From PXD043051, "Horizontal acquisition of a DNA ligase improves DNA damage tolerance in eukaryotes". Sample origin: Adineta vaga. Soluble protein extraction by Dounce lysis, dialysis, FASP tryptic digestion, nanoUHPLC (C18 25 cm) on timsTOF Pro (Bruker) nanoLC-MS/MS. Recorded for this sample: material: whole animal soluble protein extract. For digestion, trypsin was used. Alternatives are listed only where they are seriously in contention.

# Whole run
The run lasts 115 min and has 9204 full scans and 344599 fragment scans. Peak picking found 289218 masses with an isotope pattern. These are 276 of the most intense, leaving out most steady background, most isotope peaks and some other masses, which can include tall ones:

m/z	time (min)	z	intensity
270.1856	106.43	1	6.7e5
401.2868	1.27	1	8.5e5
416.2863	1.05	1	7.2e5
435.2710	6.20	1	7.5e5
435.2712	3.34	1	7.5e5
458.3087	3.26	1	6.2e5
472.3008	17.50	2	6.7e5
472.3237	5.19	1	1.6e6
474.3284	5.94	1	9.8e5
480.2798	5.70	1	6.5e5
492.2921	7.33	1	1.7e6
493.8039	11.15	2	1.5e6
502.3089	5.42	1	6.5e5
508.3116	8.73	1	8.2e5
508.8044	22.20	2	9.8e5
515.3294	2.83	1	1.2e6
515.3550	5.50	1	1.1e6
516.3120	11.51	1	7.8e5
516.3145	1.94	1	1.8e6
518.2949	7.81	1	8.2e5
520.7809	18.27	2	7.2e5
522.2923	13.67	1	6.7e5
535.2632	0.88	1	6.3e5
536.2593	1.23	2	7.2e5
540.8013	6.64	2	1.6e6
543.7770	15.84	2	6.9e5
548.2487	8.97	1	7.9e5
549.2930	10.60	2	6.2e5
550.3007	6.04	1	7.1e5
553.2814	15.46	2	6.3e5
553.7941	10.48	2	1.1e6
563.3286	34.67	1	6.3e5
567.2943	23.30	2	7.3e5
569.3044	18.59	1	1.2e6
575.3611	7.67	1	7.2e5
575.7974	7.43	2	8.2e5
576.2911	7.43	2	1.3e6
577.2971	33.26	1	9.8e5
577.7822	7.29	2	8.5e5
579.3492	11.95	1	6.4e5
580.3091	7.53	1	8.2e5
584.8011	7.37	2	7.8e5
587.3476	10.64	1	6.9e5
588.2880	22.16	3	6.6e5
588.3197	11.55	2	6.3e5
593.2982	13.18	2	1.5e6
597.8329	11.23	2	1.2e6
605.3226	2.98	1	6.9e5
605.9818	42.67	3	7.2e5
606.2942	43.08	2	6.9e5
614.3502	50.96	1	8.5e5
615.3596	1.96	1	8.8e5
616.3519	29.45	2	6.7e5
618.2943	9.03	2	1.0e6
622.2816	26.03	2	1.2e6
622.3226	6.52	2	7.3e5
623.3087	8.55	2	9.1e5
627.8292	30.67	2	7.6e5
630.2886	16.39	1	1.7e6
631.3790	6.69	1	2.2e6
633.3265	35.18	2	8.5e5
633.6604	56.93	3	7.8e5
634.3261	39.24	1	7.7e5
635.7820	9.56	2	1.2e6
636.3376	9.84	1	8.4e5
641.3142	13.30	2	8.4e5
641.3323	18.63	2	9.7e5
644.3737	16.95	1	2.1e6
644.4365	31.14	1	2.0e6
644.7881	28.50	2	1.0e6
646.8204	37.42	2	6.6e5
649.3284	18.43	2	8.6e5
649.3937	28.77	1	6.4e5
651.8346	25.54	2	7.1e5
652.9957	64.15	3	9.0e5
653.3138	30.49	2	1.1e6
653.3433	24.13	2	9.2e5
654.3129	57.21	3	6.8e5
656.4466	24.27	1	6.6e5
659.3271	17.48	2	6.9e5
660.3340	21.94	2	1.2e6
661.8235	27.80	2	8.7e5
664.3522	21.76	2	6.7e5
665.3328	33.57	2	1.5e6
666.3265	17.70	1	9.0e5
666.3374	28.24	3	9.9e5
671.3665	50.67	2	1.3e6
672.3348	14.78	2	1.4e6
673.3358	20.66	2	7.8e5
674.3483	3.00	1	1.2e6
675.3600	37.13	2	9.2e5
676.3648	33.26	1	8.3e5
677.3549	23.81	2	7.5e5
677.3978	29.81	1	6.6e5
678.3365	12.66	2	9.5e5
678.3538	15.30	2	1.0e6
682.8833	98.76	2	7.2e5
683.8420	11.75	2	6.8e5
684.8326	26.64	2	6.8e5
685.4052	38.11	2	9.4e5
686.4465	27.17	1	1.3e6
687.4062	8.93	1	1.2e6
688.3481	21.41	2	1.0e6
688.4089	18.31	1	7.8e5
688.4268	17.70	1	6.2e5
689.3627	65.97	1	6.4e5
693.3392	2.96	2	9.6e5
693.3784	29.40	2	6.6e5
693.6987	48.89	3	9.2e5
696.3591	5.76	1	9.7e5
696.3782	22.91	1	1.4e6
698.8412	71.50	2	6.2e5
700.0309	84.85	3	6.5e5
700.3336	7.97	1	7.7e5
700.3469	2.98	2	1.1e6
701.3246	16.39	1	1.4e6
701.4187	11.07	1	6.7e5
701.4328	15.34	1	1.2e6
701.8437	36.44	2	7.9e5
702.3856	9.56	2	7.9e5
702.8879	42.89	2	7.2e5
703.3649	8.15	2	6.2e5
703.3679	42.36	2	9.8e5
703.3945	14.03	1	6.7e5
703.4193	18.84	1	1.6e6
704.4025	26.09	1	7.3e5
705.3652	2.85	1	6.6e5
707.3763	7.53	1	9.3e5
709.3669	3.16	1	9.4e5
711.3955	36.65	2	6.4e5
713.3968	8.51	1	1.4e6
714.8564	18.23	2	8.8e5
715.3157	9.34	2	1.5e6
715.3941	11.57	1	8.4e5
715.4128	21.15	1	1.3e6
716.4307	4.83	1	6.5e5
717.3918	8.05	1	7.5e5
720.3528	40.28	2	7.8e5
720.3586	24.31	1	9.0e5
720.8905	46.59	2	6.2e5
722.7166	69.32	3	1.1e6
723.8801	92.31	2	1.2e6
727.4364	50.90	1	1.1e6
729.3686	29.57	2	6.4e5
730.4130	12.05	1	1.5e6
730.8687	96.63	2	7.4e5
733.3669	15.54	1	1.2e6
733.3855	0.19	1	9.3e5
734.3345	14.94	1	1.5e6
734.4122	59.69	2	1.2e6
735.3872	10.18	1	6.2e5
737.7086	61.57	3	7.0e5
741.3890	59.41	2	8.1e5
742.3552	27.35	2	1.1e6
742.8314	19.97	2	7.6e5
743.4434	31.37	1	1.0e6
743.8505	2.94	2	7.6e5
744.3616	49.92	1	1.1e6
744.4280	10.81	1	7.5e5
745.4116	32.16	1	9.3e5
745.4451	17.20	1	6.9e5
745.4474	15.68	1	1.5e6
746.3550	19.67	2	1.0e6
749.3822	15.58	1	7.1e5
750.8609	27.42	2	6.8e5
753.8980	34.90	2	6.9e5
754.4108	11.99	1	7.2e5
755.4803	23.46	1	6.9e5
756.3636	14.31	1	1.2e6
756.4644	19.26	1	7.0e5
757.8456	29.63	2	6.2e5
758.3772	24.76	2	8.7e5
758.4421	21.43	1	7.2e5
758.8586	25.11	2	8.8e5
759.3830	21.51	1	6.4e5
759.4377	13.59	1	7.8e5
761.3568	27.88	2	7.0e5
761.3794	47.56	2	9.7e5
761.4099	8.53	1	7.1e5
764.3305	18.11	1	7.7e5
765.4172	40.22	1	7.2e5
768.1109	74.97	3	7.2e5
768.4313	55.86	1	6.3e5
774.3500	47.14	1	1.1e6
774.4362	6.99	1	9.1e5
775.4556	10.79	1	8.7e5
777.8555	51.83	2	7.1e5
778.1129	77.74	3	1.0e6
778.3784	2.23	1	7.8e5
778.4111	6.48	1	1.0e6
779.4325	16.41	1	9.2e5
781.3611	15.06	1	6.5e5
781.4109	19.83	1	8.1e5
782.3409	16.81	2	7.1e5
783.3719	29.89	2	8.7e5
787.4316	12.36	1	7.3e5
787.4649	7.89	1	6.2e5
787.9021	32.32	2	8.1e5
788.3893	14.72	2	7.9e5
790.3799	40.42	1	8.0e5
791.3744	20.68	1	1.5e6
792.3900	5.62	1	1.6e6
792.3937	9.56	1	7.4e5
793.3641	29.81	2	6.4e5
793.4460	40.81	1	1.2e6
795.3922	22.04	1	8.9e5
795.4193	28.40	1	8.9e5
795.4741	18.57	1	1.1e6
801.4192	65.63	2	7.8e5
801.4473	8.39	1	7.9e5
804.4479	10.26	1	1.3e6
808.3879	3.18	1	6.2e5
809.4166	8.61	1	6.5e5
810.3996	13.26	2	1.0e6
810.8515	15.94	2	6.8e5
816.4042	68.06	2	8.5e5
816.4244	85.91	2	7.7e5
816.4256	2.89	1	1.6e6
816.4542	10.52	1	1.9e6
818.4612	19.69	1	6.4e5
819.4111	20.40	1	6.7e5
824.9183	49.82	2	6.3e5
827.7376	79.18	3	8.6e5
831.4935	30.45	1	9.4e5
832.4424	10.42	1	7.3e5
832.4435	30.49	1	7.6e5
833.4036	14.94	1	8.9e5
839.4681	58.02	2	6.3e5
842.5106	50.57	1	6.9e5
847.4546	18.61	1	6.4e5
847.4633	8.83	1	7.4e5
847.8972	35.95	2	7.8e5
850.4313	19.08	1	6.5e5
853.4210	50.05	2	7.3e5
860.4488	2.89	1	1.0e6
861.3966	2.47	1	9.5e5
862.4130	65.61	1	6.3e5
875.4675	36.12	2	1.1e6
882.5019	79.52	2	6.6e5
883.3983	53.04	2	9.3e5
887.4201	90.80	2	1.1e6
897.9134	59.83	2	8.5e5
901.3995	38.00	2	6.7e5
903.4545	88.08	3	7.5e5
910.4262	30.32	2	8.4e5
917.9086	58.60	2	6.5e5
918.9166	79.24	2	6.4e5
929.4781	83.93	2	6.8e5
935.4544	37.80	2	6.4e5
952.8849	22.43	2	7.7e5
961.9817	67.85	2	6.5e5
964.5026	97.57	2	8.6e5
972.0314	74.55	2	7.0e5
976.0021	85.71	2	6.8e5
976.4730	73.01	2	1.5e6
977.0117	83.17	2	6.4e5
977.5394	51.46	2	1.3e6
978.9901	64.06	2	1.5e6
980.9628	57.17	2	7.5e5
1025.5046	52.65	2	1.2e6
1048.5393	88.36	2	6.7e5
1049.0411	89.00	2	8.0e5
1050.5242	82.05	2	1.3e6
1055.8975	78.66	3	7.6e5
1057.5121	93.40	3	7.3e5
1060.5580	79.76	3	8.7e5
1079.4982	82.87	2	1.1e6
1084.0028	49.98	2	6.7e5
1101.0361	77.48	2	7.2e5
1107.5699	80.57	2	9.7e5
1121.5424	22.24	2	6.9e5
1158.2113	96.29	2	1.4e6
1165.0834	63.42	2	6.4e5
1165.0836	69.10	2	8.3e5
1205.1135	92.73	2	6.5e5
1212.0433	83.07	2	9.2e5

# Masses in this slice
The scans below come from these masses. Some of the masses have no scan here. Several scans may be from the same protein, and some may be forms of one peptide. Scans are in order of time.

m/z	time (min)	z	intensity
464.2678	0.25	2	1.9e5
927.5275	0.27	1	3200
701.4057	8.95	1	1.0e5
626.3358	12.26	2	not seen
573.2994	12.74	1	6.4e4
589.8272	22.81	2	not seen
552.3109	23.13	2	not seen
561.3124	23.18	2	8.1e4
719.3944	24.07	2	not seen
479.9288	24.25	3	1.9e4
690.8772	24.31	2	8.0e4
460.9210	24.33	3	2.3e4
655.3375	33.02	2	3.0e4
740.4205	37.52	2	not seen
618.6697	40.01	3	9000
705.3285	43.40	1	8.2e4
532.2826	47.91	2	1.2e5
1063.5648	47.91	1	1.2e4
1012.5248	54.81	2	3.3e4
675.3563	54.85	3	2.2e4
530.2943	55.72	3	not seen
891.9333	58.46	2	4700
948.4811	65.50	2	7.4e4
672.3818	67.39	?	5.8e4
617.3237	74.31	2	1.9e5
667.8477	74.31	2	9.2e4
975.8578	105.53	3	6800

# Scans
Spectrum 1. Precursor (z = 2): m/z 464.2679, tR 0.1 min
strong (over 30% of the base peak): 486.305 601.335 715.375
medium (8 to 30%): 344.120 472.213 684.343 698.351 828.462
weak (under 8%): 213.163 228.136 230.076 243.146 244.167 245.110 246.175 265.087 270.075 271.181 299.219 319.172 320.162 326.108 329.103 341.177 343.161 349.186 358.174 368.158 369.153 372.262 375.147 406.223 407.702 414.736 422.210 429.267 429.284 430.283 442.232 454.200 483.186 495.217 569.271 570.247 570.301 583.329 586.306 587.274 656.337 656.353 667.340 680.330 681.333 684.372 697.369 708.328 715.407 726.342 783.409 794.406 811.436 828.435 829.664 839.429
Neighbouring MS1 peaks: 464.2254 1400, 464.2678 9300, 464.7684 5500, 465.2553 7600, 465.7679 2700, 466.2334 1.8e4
Possible peptides:
- VVNEGGKPK (confidence 98%)
Source protein: Heat shock protein 70 (XAT740_LOCUS32156, A0A815IB00, Adineta ricciae)
Ion assignments: [(486.305, "y5"), (828.462, "y8"), (372.262, "y3"), (414.736, "y8^2"), (684.372, "b7"), (244.167, "y2"), (811.436, "y8-NH3"), (429.284, "y4"), (667.340, "b7-NH3"), (243.146, "internal GGK"), (343.161, "internal VNE"), (406.223, "y8-NH3^2"), (442.232, "b4")]

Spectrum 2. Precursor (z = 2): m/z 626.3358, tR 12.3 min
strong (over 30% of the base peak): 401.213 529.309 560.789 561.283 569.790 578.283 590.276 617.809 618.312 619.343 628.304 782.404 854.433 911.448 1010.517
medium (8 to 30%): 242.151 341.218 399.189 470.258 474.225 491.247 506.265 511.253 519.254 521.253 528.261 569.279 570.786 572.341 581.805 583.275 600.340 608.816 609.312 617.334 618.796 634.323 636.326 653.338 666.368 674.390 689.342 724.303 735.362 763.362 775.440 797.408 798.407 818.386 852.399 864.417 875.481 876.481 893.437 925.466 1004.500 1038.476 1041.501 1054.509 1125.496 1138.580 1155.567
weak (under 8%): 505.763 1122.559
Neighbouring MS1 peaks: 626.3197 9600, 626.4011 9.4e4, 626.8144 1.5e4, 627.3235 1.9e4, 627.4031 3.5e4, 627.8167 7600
Possible peptides:
- IQVEYKNETK (confidence 65%)
- LQVEYKNETK (confidence 35%)
Source protein: Heat shock protein 70 (XAT740_LOCUS32156, A0A815IB00, Adineta ricciae)
Ion assignments, taking the likeliest candidate: [(1010.517, "y8"), (911.448, "y7"), (782.404, "y6"), (560.789, "y9-H2O^2"), (569.790, "y9^2"), (619.343, "y5"), (561.283, "y9-NH3^2"), (341.218, "b3"), (893.437, "y7-H2O"), (617.334, "prec-H2O^2"), (1138.580, "y9"), (491.247, "y4"), (474.225, "y4-NH3"), (470.258, "b4"), (242.151, "b2"), (1004.500, "b8"), (505.763, "y8^2")]

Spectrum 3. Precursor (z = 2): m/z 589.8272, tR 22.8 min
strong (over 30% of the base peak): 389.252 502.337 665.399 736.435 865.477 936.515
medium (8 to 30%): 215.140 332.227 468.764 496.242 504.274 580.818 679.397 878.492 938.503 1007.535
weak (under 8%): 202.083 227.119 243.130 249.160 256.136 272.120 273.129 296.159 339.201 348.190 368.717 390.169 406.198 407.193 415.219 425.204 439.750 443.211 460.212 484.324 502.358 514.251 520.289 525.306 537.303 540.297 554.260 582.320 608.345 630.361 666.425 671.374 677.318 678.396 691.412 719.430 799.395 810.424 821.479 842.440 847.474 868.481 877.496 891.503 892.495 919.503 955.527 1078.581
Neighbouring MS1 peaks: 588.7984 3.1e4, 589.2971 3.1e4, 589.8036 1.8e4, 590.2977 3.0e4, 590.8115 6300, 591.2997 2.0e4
Possible peptides:
- EIAEAYLGK[Carbamidomethyl]K (confidence 70%)
- EIAEAYLGKK[Carbamidomethyl] (confidence 5%)
Source protein: Heat shock protein 70 (XAT740_LOCUS32156, A0A815IB00, Adineta ricciae), if the peptide is right
Ion assignments, taking the likeliest candidate: [(936.515, "y8"), (736.435, "y6"), (865.477, "y7"), (665.399, "y5"), (502.337, "y4"), (389.252, "y3"), (215.140, "a2"), (580.818, "prec-H2O^2"), (468.764, "y8^2"), (496.242, "b5-H2O"), (332.227, "y2"), (443.211, "b4"), (847.474, "y7-H2O"), (296.159, "b3-H2O"), (425.204, "b4-H2O"), (919.503, "y8-NH3"), (243.130, "b2"), (514.251, "b5"), (484.324, "y4-H2O"), (525.306, "y9^2"), (348.190, "internal AYL"), (368.717, "y6^2"), (677.318, "b6"), (415.219, "a4")]

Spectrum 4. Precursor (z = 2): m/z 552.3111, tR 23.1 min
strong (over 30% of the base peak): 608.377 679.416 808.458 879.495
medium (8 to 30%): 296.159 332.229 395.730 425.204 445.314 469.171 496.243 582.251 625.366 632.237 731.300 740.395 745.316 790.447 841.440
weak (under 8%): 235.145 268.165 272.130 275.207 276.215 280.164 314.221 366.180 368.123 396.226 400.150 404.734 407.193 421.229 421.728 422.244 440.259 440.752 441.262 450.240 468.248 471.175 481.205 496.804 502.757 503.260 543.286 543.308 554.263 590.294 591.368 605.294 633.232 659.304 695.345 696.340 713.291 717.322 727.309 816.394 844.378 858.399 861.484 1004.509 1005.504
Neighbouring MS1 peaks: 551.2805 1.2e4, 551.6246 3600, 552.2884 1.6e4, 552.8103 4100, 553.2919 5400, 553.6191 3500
Possible peptides:
- [Glu->pyro-Glu]-EIAEAYLGKK (confidence 75%)
Source protein: Heat shock protein 70 (XAT740_LOCUS32156, A0A815IB00, Adineta ricciae), if the peptide is right
Ion assignments: [(679.416, "y6"), (608.377, "y5"), (808.458, "y7"), (879.495, "y8"), (445.314, "y4"), (496.243, "b5"), (425.204, "b4"), (790.447, "y7-H2O"), (332.229, "y3"), (296.159, "b3"), (395.730, "y7-H2O^2"), (659.304, "b6"), (861.484, "y8-H2O"), (407.193, "b4-H2O"), (404.734, "y7^2"), (268.165, "a3"), (468.248, "a5"), (543.308, "prec-H2O^2"), (275.207, "y2"), (314.221, "y3-H2O")]

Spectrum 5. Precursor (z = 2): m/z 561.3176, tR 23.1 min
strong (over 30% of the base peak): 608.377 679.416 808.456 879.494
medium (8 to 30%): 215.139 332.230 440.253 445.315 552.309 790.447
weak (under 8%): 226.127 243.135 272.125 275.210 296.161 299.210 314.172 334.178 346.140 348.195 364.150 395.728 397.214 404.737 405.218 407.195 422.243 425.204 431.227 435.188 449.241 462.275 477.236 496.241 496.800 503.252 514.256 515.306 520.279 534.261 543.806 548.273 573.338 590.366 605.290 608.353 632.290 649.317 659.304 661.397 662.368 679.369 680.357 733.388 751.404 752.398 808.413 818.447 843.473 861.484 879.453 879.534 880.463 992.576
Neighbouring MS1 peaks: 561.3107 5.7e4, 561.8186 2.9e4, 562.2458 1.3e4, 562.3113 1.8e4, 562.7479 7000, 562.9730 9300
Possible peptides:
- EIAEAYLGKK (confidence 99%)
Source protein: Heat shock protein 70 (XAT740_LOCUS32156, A0A815IB00, Adineta ricciae)
Ion assignments: [(879.494, "y8"), (679.416, "y6"), (808.456, "y7"), (608.377, "y5"), (445.315, "y4"), (552.309, "prec-H2O^2"), (332.230, "y3"), (215.139, "a2"), (790.447, "y7-H2O"), (440.253, "y8^2"), (435.188, "internal AEAY"), (425.204, "b4-H2O"), (861.484, "y8-H2O"), (496.241, "b5-H2O"), (272.125, "internal AEA"), (364.150, "internal EAY"), (296.161, "b3-H2O"), (314.172, "b3"), (395.728, "y7-H2O^2"), (299.210, "internal LGK"), (992.576, "y9"), (348.195, "internal AYL"), (477.236, "internal EAYL"), (275.210, "y2"), (514.256, "b5"), (462.275, "internal YLGK"), (405.218, "internal AYLG"), (243.135, "b2"), (659.304, "b6-H2O"), (404.737, "y7^2"), (346.140, "internal EAY-H2O"), (496.800, "y9^2"), (334.178, "internal YLG")]

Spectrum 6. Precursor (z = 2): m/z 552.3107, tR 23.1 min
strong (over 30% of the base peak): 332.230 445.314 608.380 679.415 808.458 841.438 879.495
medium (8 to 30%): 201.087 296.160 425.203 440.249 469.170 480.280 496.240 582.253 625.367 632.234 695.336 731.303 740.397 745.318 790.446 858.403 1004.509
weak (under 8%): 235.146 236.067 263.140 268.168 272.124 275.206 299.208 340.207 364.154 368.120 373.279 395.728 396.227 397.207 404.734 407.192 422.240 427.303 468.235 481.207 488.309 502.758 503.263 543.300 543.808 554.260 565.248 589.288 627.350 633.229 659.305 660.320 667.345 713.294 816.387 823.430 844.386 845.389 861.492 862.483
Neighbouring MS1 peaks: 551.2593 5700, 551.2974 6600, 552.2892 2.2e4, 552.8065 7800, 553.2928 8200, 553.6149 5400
Against scan 5, this peptide measures about 18.01 Da lighter. The peaks in common include that scan's y3, y4, y5, y6, y7, y7^2, y8 and y8^2. Moved by the same mass: that scan's b3 to 296.160, b5 to 496.240.
Possible peptides:
- [Glu->pyro-Glu]-EIAEAYLGKK (confidence 75%)
Source protein: Heat shock protein 70 (XAT740_LOCUS32156, A0A815IB00, Adineta ricciae), if the peptide is right
Ion assignments: [(679.415, "y6"), (608.380, "y5"), (808.458, "y7"), (445.314, "y4"), (879.495, "y8"), (332.230, "y3"), (425.203, "b4"), (496.240, "b5"), (790.446, "y7-H2O"), (440.249, "y8^2"), (296.160, "b3"), (201.087, "internal AE"), (272.124, "internal AEA"), (861.492, "y8-H2O"), (395.728, "y7-H2O^2"), (404.734, "y7^2"), (299.208, "internal LGK"), (275.206, "y2"), (659.305, "b6"), (397.207, "a4"), (268.168, "a3"), (407.192, "b4-H2O"), (340.207, "y6^2"), (427.303, "y4-H2O"), (543.300, "prec-H2O^2")]

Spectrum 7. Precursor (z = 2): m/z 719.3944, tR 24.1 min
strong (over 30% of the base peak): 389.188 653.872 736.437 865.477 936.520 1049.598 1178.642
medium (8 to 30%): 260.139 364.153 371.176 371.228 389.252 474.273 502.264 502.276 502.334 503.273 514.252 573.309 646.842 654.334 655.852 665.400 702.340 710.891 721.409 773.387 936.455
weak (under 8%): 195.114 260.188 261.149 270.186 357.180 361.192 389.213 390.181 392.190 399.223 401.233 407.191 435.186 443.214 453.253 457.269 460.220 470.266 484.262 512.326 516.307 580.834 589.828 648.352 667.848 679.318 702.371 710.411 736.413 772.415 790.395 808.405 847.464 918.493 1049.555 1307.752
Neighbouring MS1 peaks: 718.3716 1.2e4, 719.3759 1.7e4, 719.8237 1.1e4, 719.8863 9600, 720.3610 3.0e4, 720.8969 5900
Possible peptides:
- MKEIAEAYLGK[Carbamidomethyl]K (confidence 65%)
- MKEIAEAYLGKK[Carbamidomethyl] (confidence 5%)
Source protein: Heat shock protein 70 (XAT740_LOCUS32156, A0A815IB00, Adineta ricciae), if the peptide is right
Ion assignments, taking the likeliest candidate: [(936.520, "y8"), (865.477, "y7"), (389.188, "b3"), (736.437, "y6"), (1049.598, "y9"), (653.872, "y11^2"), (1178.642, "y10"), (389.252, "y3"), (665.400, "y5"), (502.334, "y4"), (573.309, "b5"), (936.455, "b8"), (773.387, "b7"), (710.891, "prec-NH3^2"), (260.139, "b2"), (371.176, "b3-H2O"), (474.273, "a4"), (371.228, "internal KEI"), (502.264, "b4"), (702.340, "b6"), (364.153, "internal EAY"), (589.828, "y10^2"), (918.493, "y8-H2O"), (516.307, "y9-H2O^2"), (460.220, "b8-NH3^2"), (484.262, "b4-H2O"), (435.186, "internal AEAY"), (847.464, "y7-H2O"), (361.192, "a3"), (443.214, "internal EIAE")]

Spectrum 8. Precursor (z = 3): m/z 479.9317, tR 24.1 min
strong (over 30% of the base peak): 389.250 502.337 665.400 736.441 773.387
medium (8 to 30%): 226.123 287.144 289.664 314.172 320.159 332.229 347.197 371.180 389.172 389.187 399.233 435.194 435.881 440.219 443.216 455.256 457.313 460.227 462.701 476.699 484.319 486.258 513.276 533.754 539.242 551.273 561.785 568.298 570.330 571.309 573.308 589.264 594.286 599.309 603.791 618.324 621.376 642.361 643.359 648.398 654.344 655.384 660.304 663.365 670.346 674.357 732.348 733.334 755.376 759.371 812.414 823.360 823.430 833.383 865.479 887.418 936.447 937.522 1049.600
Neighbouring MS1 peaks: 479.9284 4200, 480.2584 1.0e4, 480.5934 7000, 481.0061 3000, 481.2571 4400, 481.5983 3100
Possible peptides:
- MKEIAEAYLGK[Carbamidomethyl]K (confidence 65%)
- MKEIAEAYLGKK[Carbamidomethyl] (confidence 10%)
Source protein: Heat shock protein 70 (XAT740_LOCUS32156, A0A815IB00, Adineta ricciae), if the peptide is right
Ion assignments, taking the likeliest candidate: [(665.400, "y5"), (389.250, "y3"), (502.337, "y4"), (736.441, "y6"), (773.387, "b7"), (865.479, "y7"), (573.308, "b5"), (332.229, "y2"), (936.447, "b8"), (389.187, "b3"), (443.216, "internal EIAE"), (371.180, "b3-H2O"), (755.376, "b7-H2O"), (1049.600, "y9"), (314.172, "internal EIA")]

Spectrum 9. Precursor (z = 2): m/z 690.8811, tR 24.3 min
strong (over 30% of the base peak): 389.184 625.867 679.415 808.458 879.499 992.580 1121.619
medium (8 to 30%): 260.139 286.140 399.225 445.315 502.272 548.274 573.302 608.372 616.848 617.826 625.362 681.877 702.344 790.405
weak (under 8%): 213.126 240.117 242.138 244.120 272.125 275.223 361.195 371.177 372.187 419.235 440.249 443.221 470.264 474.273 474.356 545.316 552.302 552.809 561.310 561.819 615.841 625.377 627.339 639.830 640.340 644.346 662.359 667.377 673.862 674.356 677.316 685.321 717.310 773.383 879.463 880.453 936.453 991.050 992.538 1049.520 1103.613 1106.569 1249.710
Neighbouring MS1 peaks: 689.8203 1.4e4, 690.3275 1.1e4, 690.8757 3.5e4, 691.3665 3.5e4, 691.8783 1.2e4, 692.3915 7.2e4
Against scan 5, the neutral mass is about 259.13 Da heavier. Recurring here: scan 5's y4, y5, y6, y7, y8, y8^2 and y9. Moved by the same mass: that scan's b2 to 502.272 (b4 here), b3 to 573.302 (b5 here), b5 to 773.383 (b7 here).
Possible peptides:
- MKEIAEAYLGKK (confidence 99%)
Source protein: Heat shock protein 70 (XAT740_LOCUS32156, A0A815IB00, Adineta ricciae)
Ion assignments: [(879.499, "y8"), (1121.619, "y10"), (992.580, "y9"), (389.184, "b3"), (679.415, "y6"), (808.458, "y7"), (625.362, "y11^2"), (608.372, "y5"), (502.272, "b4"), (445.315, "y4"), (702.344, "b6"), (573.302, "b5"), (616.848, "y11-NH3^2"), (681.877, "prec-H2O^2"), (617.826, "b11^2"), (260.139, "b2"), (272.125, "internal AEA"), (371.177, "b3-H2O"), (561.310, "y10^2"), (1249.710, "y11"), (1103.613, "y10-H2O"), (552.809, "y10-NH3^2"), (440.249, "y8^2"), (773.383, "b7"), (1049.520, "b9"), (674.356, "a6"), (361.195, "a3"), (936.453, "b8"), (1106.569, "b10"), (685.321, "b6-NH3"), (552.302, "y10-H2O^2"), (474.273, "a4")]

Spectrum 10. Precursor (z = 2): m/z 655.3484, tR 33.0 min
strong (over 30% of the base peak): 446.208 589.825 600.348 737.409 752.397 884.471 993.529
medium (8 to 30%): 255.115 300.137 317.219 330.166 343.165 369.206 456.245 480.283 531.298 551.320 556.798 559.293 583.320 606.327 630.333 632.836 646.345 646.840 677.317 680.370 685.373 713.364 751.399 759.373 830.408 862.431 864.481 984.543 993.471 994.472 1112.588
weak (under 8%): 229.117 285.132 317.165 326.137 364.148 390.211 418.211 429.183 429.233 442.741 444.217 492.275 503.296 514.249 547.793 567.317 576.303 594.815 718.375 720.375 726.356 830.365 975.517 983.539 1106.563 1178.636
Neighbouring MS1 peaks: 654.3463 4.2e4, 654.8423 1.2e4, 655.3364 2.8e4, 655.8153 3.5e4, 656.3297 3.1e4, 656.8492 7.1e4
Possible peptides:
- MK[Carbamidomethyl]EIAEAYLGK (confidence 75%)
Source protein: Heat shock protein 70 (XAT740_LOCUS32156, A0A815IB00, Adineta ricciae), if the peptide is right
Ion assignments: [(993.529, "y9"), (446.208, "b3"), (589.825, "y10^2"), (830.408, "b7"), (751.399, "y7"), (864.481, "y8"), (559.293, "b4"), (680.370, "y6"), (300.137, "b2-NH3"), (317.219, "y3"), (759.373, "b6"), (994.472, "b8 13C"), (993.471, "b8"), (480.283, "y4"), (551.320, "y5"), (630.333, "b5"), (646.840, "prec-NH3^2"), (646.345, "prec-H2O^2"), (531.298, "a4"), (317.165, "b2"), (1106.563, "b9"), (1178.636, "y10"), (429.183, "b3-NH3"), (975.517, "y9-H2O"), (418.211, "a3")]

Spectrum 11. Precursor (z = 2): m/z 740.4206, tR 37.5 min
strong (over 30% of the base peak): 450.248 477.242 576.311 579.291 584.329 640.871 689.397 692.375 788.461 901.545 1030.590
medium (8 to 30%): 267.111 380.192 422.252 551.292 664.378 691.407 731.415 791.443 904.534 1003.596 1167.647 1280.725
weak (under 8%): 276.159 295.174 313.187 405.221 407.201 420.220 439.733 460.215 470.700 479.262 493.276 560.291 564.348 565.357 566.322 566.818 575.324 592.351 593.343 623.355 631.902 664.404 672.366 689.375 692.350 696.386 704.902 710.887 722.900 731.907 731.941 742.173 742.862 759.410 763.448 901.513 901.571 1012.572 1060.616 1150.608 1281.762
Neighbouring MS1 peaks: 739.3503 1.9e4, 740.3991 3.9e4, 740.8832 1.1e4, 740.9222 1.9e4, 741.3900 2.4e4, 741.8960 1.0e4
Possible peptides:
- AQIHEIVLVGGSTR (confidence 99%)
Source protein: Heat shock protein 70 (XAT740_LOCUS32156, A0A815IB00, Adineta ricciae)
Ion assignments: [(584.329, "y11^2"), (579.291, "b5"), (901.545, "y9"), (788.461, "y8"), (1030.590, "y10"), (477.242, "y5"), (689.397, "y7"), (576.311, "y6"), (640.871, "y12^2"), (450.248, "b4"), (692.375, "b6"), (1167.647, "y11"), (791.443, "b7"), (551.292, "a5"), (904.534, "b8"), (380.192, "internal IHE"), (267.111, "internal HE"), (422.252, "a4"), (664.378, "a6"), (1003.596, "b9"), (731.415, "prec-H2O^2"), (1280.725, "y12"), (575.324, "y11-H2O^2"), (479.262, "internal HEIV"), (493.276, "internal IHEI"), (420.220, "y4"), (1060.616, "b10"), (696.386, "y13-NH3^2"), (704.902, "y13^2"), (731.907, "prec-NH3^2"), (295.174, "b3-H2O"), (1012.572, "y10-H2O"), (763.448, "a7"), (460.215, "y5-NH3"), (672.366, "y7-NH3"), (313.187, "b3")]

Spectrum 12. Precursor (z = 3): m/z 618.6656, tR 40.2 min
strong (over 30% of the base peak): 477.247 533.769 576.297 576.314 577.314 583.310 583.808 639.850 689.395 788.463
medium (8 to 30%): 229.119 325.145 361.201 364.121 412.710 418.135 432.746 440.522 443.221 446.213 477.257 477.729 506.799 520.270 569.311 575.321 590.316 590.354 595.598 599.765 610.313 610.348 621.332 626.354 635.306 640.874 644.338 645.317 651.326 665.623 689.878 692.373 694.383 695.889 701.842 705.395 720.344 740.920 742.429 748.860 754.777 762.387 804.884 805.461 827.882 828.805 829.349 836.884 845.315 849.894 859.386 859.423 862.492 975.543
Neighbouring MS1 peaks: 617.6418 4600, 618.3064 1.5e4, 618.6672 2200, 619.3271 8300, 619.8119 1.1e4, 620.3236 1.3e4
Compared with scan 11, this peptide measures about 374.15 Da heavier. Shared peaks include that scan's y5, y6, y7, y8 and y12^2.
Possible peptides:
- MDKAQIHEIVLVGGSTR (confidence 90%)
Source protein: Heat shock protein 70 (XAT740_LOCUS32156, A0A815IB00, Adineta ricciae)
Ion assignments: [(689.395, "y7"), (576.314, "y6"), (788.463, "y8"), (533.769, "b9^2"), (477.247, "y5"), (639.850, "b11^2"), (583.310, "b10^2"), (446.213, "b4"), (695.889, "y13-H2O^2"), (506.799, "y10-H2O^2"), (575.321, "y11-H2O^2"), (412.710, "b7^2"), (640.874, "y12^2")]

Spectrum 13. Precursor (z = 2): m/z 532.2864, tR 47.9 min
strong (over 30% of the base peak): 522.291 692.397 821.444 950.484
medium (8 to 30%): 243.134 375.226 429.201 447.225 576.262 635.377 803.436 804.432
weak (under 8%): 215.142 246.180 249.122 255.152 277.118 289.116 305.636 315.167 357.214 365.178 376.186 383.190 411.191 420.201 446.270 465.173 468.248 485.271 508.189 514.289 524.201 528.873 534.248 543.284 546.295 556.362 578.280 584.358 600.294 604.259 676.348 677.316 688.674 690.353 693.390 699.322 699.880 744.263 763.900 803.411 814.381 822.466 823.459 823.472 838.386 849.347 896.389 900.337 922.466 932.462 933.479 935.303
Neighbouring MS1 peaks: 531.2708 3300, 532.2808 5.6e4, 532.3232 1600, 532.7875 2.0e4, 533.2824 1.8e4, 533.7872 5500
Possible peptides:
- IEEGIFEVK (confidence 98%)
Source protein: Heat shock protein 70 (XAT740_LOCUS32156, A0A815IB00, Adineta ricciae)
Ion assignments: [(821.444, "y7"), (950.484, "y8"), (522.291, "y4"), (692.397, "y6"), (429.201, "b4"), (447.225, "internal EGIF"), (803.436, "y7-H2O"), (635.377, "y5"), (243.134, "b2"), (375.226, "y3"), (932.462, "y8-H2O"), (357.214, "y3-H2O"), (376.186, "internal FEV"), (246.180, "y2"), (277.118, "internal FE"), (411.191, "b4-H2O"), (249.122, "internal FE-CO"), (215.142, "a2")]

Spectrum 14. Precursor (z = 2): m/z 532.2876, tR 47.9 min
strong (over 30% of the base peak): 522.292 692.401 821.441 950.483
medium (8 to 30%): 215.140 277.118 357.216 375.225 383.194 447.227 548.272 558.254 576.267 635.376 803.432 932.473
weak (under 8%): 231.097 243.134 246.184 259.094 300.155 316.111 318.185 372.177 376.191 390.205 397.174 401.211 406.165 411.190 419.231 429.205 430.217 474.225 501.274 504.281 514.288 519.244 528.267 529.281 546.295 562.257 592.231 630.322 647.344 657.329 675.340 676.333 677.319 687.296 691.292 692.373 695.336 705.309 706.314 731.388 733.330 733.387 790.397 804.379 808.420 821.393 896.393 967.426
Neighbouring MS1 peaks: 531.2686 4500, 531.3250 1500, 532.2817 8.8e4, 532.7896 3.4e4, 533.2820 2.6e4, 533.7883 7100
Same precursor as scan 13 and at about the same time. The peaks in common include scan 13's b4, y2, y3, y4, y5, y6, y7 and y8.
Possible peptides:
- IEEGIFEVK (confidence 98%)
Source protein: Heat shock protein 70 (XAT740_LOCUS32156, A0A815IB00, Adineta ricciae)
Ion assignments: [(821.441, "y7"), (950.483, "y8"), (692.401, "y6"), (522.292, "y4"), (803.432, "y7-H2O"), (447.227, "internal EGIF"), (932.473, "y8-H2O"), (635.376, "y5"), (215.140, "a2"), (375.225, "y3"), (357.216, "y3-H2O"), (277.118, "internal FE"), (246.184, "y2"), (429.205, "b4"), (243.134, "b2"), (318.185, "internal GIF"), (300.155, "internal EGI"), (372.177, "b3"), (259.094, "internal EE"), (390.205, "internal IFE"), (411.190, "b4-H2O"), (231.097, "internal EE-CO"), (504.281, "y4-H2O")]

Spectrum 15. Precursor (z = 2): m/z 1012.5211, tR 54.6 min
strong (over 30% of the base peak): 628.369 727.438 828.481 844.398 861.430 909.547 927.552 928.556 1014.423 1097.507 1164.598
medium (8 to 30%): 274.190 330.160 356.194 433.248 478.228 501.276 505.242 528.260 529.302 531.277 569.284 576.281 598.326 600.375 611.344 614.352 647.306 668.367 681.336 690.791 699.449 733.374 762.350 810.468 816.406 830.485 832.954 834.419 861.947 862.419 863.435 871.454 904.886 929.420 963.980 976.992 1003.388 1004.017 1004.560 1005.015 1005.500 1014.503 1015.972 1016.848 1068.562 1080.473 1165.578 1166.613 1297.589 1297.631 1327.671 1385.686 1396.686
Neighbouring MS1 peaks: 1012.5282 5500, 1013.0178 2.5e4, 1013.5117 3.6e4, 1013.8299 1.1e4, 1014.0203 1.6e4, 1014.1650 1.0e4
Possible peptides:
- KISEAVVTVPAYFNDSQR (confidence 50%)
- TIKDAVVTVPAYFNDSQR (confidence 30%)
Ion assignments, taking the likeliest candidate: [(727.438, "b7"), (1097.507, "y9"), (828.481, "b8"), (928.556, "b9 13C"), (927.552, "b9"), (628.369, "b6"), (909.547, "b9-H2O"), (861.430, "b16^2"), (529.302, "b5"), (1396.686, "y12"), (1004.017, "prec-NH3^2"), (600.375, "a6"), (1297.631, "y11"), (505.242, "y4"), (810.468, "b8-H2O"), (1080.473, "y9-NH3"), (611.344, "b6-NH3"), (929.420, "y7")]

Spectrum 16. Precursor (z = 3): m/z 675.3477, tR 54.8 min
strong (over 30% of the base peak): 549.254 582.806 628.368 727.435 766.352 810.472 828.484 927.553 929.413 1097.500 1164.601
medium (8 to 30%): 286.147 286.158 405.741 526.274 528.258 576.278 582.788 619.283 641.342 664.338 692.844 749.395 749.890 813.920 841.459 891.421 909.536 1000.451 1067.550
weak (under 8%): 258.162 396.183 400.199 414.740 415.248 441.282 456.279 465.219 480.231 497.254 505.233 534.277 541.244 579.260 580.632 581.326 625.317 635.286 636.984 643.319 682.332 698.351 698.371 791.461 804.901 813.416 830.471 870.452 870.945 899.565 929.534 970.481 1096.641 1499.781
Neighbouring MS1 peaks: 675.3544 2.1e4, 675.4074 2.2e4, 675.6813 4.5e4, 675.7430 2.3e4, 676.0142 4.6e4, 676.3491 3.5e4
Possible peptides:
- TIKDAVVTVPAYFNDSQR (confidence 70%)
- KISEAVVTVPAYFNDSQR (confidence 15%)
Ion assignments, taking the likeliest candidate: [(549.254, "y9^2"), (1097.500, "y9"), (929.413, "y7"), (628.368, "b6"), (810.472, "b8-H2O"), (766.352, "y6"), (828.484, "b8"), (927.553, "b9"), (727.435, "b7"), (619.283, "y5"), (405.741, "b8-H2O^2"), (909.536, "b9-H2O"), (1000.451, "y8"), (414.740, "b8^2"), (505.233, "y4")]

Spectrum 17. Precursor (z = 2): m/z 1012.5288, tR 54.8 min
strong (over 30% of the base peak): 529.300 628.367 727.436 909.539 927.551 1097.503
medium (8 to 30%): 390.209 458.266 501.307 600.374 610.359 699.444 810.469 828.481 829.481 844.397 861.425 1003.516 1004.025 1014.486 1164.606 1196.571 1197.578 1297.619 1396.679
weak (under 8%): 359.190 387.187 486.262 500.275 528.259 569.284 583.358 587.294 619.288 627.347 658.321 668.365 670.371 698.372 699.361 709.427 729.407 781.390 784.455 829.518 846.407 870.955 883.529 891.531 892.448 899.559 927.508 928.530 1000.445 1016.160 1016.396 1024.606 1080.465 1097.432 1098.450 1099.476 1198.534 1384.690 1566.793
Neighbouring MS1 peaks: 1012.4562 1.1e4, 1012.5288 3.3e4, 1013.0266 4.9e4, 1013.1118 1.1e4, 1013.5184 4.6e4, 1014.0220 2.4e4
Possible peptides:
- TIKDAVVTVPAYFNDSQR (confidence 80%)
- KISEAVVTVPAYFNDSQR (confidence 10%)
Ion assignments, taking the likeliest candidate: [(1097.503, "y9"), (927.551, "b9"), (727.436, "b7"), (628.367, "b6"), (909.539, "b9-H2O"), (529.300, "b5"), (1297.619, "y11"), (829.481, "b8 13C"), (828.481, "b8"), (1004.025, "prec-NH3^2"), (699.444, "a7"), (600.374, "a6"), (810.469, "b8-H2O"), (458.266, "b4"), (1197.578, "y10 13C"), (1196.571, "y10"), (390.209, "y3"), (1003.516, "prec-H2O^2"), (1396.679, "y12"), (610.359, "b6-H2O"), (501.307, "a5"), (709.427, "b7-H2O"), (1000.445, "y8"), (899.559, "a9"), (1566.793, "y14"), (619.288, "y5"), (1080.465, "y9-NH3"), (1024.606, "b10")]

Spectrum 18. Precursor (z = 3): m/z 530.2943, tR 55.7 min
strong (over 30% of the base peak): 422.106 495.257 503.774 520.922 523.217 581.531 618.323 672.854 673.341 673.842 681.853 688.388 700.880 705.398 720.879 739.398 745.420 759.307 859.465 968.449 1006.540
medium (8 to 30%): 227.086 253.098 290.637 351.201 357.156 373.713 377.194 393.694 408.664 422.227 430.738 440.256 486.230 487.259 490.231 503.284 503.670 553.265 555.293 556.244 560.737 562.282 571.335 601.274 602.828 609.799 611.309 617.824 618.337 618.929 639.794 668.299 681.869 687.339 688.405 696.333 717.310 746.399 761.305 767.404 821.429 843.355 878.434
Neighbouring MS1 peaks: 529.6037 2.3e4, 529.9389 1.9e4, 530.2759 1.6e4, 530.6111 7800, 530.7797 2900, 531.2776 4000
Possible peptides:
- LLQDLFNGK[Carbamidomethyl]ELNK (confidence 75%)
Source protein: Heat shock protein 70 (XAT740_LOCUS32156, A0A815IB00, Adineta ricciae), if the peptide is right
Ion assignments: [(673.842, "y11-NH3^2 13C"), (1006.540, "y8"), (673.341, "y11-NH3^2"), (681.853, "y11^2"), (859.465, "y7"), (495.257, "y8-NH3^2"), (672.854, "y11-H2O^2"), (503.774, "y8^2"), (745.420, "y6"), (618.323, "y10^2 13C"), (503.284, "y4"), (486.230, "internal NGK[Carbamidomethyl]E"), (617.824, "y10^2"), (688.405, "y5"), (490.231, "internal DLFN")]

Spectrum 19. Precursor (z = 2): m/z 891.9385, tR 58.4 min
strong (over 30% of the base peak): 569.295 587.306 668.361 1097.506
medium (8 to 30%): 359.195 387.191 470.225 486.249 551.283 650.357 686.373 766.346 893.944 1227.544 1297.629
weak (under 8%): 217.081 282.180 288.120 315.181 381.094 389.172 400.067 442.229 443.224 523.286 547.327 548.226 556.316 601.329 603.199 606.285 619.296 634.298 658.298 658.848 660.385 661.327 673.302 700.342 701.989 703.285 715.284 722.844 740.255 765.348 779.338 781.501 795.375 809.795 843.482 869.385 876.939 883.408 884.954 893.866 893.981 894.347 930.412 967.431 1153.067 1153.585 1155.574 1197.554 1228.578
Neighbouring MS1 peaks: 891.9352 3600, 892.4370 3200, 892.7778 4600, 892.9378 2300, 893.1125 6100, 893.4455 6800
Possible peptides:
- SEAVVTVPAYFNDSQR (confidence 85%)
Source protein: Heat shock protein 70 (XAT740_LOCUS32156, A0A815IB00, Adineta ricciae)
Ion assignments: [(1097.506, "y9"), (569.295, "b6-H2O"), (668.361, "b7-H2O"), (587.306, "b6"), (387.191, "b4"), (686.373, "b7"), (1297.629, "y11"), (359.195, "a4"), (766.346, "y6"), (486.249, "b5"), (217.081, "b2"), (288.120, "b3"), (883.408, "prec-NH3^2")]

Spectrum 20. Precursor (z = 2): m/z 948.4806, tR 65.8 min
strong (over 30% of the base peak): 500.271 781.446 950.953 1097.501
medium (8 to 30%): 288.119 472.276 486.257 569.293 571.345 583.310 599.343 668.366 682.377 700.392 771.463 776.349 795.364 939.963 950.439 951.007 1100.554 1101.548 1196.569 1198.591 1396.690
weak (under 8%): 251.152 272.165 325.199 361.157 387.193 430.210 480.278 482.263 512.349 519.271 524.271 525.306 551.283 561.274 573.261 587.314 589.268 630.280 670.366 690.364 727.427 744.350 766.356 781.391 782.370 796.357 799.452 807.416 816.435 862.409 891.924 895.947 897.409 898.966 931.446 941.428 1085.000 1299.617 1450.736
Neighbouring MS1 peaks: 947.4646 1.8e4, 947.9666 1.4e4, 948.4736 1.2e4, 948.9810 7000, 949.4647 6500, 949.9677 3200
Compared with scan 19, the neutral mass is about 113.08 Da heavier. Recurring here: scan 19's y6 and y9. Shifted by that mass: that scan's b4 to 500.271 (b5 here), b5 to 599.343 (b6 here), b6 to 700.392 (b7 here), b7 to 799.452 (b8 here).
Possible peptides:
- ISEAVVTVPAYFNDSQR (confidence 80%)
Source protein: a variant or close relative of Heat shock protein 70 (XAT740_LOCUS32156, A0A815IB00, Adineta ricciae), if the peptide is right
Ion assignments: [(1097.501, "y9"), (500.271, "b5"), (781.446, "b8-H2O"), (682.377, "b7-H2O"), (599.343, "b6"), (700.392, "b7"), (1396.690, "y12"), (1196.569, "y10"), (771.463, "a8"), (472.276, "a5"), (288.119, "internal SEA"), (571.345, "a6"), (939.963, "prec-NH3^2"), (766.356, "y6"), (482.263, "b5-H2O"), (799.452, "b8"), (891.924, "y16^2")]

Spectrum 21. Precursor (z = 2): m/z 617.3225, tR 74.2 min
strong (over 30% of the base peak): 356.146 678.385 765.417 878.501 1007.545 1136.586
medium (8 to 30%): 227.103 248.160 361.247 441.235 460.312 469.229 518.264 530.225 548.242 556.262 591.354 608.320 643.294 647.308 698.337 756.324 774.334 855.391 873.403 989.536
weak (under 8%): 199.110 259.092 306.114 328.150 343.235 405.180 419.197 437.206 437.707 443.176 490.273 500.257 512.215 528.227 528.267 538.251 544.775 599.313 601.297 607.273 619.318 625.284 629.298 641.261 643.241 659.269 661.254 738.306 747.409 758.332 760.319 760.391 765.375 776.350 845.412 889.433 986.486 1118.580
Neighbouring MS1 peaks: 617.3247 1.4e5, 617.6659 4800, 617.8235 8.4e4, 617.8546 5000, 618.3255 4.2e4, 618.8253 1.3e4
Possible peptides:
- PEEISSMVLTK (confidence 99%)
Source protein: Heat shock protein 70 (XAT740_LOCUS32156, A0A815IB00, Adineta ricciae)
Ion assignments: [(765.417, "y7"), (1007.545, "y9"), (356.146, "b3"), (878.501, "y8"), (1136.586, "y10"), (678.385, "y6"), (469.229, "b4"), (361.247, "y3"), (608.320, "prec-H2O^2"), (774.334, "b7"), (873.403, "b8"), (227.103, "b2"), (441.235, "a4"), (591.354, "y5"), (756.324, "b7-H2O"), (248.160, "y2"), (643.294, "b6"), (855.391, "b8-H2O"), (460.312, "y4"), (989.536, "y9-H2O"), (556.262, "b5"), (625.284, "b6-H2O"), (405.180, "internal SSMV"), (1118.580, "y10-H2O"), (986.486, "b9"), (538.251, "b5-H2O"), (747.409, "y7-H2O"), (845.412, "a8"), (328.150, "a3"), (419.197, "internal ISSM"), (306.114, "internal SSM"), (199.110, "a2"), (343.235, "y3-H2O"), (259.092, "internal EE"), (528.267, "a5")]

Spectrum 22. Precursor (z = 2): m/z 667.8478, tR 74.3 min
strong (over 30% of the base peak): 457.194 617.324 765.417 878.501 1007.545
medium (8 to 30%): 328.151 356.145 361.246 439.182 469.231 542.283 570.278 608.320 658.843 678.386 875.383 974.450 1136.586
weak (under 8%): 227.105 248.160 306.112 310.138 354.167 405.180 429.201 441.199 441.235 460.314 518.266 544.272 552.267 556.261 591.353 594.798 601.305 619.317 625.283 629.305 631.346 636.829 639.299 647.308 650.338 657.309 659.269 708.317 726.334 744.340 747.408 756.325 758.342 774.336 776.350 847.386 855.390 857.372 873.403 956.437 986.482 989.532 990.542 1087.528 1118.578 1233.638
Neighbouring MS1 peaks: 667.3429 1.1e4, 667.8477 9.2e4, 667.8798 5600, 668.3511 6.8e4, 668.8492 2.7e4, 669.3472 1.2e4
Relative to scan 21, the neutral mass is about 101.05 Da heavier. The two peak together, so the shorter may have broken off the longer in the ion source. The peaks in common include scan 21's y3, y4, y5, y6, y7, y8, y9 and y10. Shifted by that mass: scan 21's b2 to 328.151 (b3 here), b3 to 457.194 (b4 here), b4 to 570.278 (b5 here), b5 to 657.309 (b6 here), b6 to 744.340 (b7 here).
Possible peptides:
- TPEEISSMVLTK (confidence 99%)
Source protein: Heat shock protein 70 (XAT740_LOCUS32156, A0A815IB00, Adineta ricciae)
Ion assignments: [(617.324, "y11^2"), (765.417, "y7"), (878.501, "y8"), (1007.545, "y9"), (457.194, "b4"), (1136.586, "y10"), (678.386, "y6"), (570.278, "b5"), (658.843, "prec-H2O^2"), (356.145, "internal PEE"), (361.246, "y3"), (328.151, "b3"), (608.320, "y11-H2O^2"), (469.231, "internal PEEI"), (875.383, "b8"), (974.450, "b9"), (542.283, "a5"), (439.182, "b4-H2O"), (657.309, "b6"), (857.372, "b8-H2O"), (591.353, "y5"), (460.314, "y4"), (726.334, "b7-H2O"), (248.160, "y2"), (552.267, "b5-H2O"), (556.261, "internal PEEIS"), (1118.578, "y10-H2O"), (429.201, "a4"), (1233.638, "y11"), (1087.528, "b10"), (405.180, "internal SSMV"), (747.408, "y7-H2O"), (310.138, "b3-H2O"), (744.340, "b7"), (990.542, "y9-H2O 13C"), (956.437, "b9-H2O"), (989.532, "y9-H2O"), (639.299, "b6-H2O"), (847.386, "a8"), (306.112, "internal SSM")]

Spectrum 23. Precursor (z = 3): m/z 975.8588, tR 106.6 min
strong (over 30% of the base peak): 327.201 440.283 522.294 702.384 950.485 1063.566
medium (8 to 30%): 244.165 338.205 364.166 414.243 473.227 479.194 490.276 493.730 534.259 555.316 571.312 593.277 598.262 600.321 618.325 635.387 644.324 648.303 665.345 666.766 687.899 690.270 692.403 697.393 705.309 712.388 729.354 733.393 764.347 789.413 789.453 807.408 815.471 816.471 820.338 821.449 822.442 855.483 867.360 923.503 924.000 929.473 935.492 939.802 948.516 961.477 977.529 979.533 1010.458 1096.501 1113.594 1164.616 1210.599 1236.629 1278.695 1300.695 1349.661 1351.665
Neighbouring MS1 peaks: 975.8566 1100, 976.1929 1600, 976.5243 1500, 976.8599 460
Against scan 14, this peptide measures about 1861.99 Da heavier. Shared peaks include that scan's y4, y5, y6, y7 and y8.
Possible peptides:
- NVLIFDLGGGTFDVSILTIEEGIFEVK (confidence 90%)
Source protein: Heat shock protein 70 (XAT740_LOCUS32156, A0A815IB00, Adineta ricciae)
Ion assignments: [(950.485, "y8"), (1063.566, "y9"), (522.294, "y4"), (440.283, "b4"), (702.384, "b6"), (327.201, "b3"), (692.403, "y6"), (1164.616, "y10"), (821.449, "y7"), (1349.661, "b13"), (815.471, "b7"), (635.387, "y5"), (473.227, "internal TIEE")]

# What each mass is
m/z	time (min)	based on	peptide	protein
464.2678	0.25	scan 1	VVNEGGKPK	Heat shock protein 70 (A0A815IB00)
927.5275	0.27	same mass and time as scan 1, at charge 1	VVNEGGKPK	Heat shock protein 70 (A0A815IB00)
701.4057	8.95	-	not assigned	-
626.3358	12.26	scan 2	IQVEYKNETK (I or L uncertain)	Heat shock protein 70 (A0A815IB00)
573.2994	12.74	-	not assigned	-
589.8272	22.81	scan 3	EIAEAYLGK[Carbamidomethyl]K (uncertain)	Heat shock protein 70 (A0A815IB00), if the peptide is right
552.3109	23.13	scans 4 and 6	[Glu->pyro-Glu]-EIAEAYLGKK (uncertain)	Heat shock protein 70 (A0A815IB00), if the peptide is right
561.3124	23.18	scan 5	EIAEAYLGKK	Heat shock protein 70 (A0A815IB00)
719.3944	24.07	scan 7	MKEIAEAYLGK[Carbamidomethyl]K (uncertain)	Heat shock protein 70 (A0A815IB00), if the peptide is right
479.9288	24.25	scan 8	MKEIAEAYLGK[Carbamidomethyl]K (uncertain)	Heat shock protein 70 (A0A815IB00), if the peptide is right
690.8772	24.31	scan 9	MKEIAEAYLGKK	Heat shock protein 70 (A0A815IB00)
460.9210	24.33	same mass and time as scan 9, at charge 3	MKEIAEAYLGKK	Heat shock protein 70 (A0A815IB00)
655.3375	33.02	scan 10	MK[Carbamidomethyl]EIAEAYLGK (uncertain)	Heat shock protein 70 (A0A815IB00), if the peptide is right
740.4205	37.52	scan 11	AQIHEIVLVGGSTR	Heat shock protein 70 (A0A815IB00)
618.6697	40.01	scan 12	MDKAQIHEIVLVGGSTR	Heat shock protein 70 (A0A815IB00)
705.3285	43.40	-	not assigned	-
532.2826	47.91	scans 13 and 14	IEEGIFEVK	Heat shock protein 70 (A0A815IB00)
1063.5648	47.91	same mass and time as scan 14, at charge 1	IEEGIFEVK	Heat shock protein 70 (A0A815IB00)
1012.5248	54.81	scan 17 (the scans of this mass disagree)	TIKDAVVTVPAYFNDSQR (uncertain)	-
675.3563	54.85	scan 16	TIKDAVVTVPAYFNDSQR (uncertain)	-
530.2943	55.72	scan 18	LLQDLFNGK[Carbamidomethyl]ELNK (uncertain)	Heat shock protein 70 (A0A815IB00), if the peptide is right
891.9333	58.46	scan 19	SEAVVTVPAYFNDSQR	Heat shock protein 70 (A0A815IB00)
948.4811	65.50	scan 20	ISEAVVTVPAYFNDSQR (uncertain)	a variant or close relative of Heat shock protein 70 (A0A815IB00), if the peptide is right
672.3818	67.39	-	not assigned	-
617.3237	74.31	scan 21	PEEISSMVLTK	Heat shock protein 70 (A0A815IB00)
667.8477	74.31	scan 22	TPEEISSMVLTK	Heat shock protein 70 (A0A815IB00)
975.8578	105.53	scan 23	NVLIFDLGGGTFDVSILTIEEGIFEVK	Heat shock protein 70 (A0A815IB00)

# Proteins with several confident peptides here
- Scans 1, 2, 5, 9, 11, 12, 13, 14, 19, 21, 22 and 23: 11 peptides of Heat shock protein 70 (XAT740_LOCUS32156, A0A815IB00, Adineta ricciae). These scans cover residues 95-113, 116-139, 141-156, 195-221 and 327-343 of its 648 residues. Scans 3, 4, 6, 7, 8, 10, 18 and 20 may belong here too.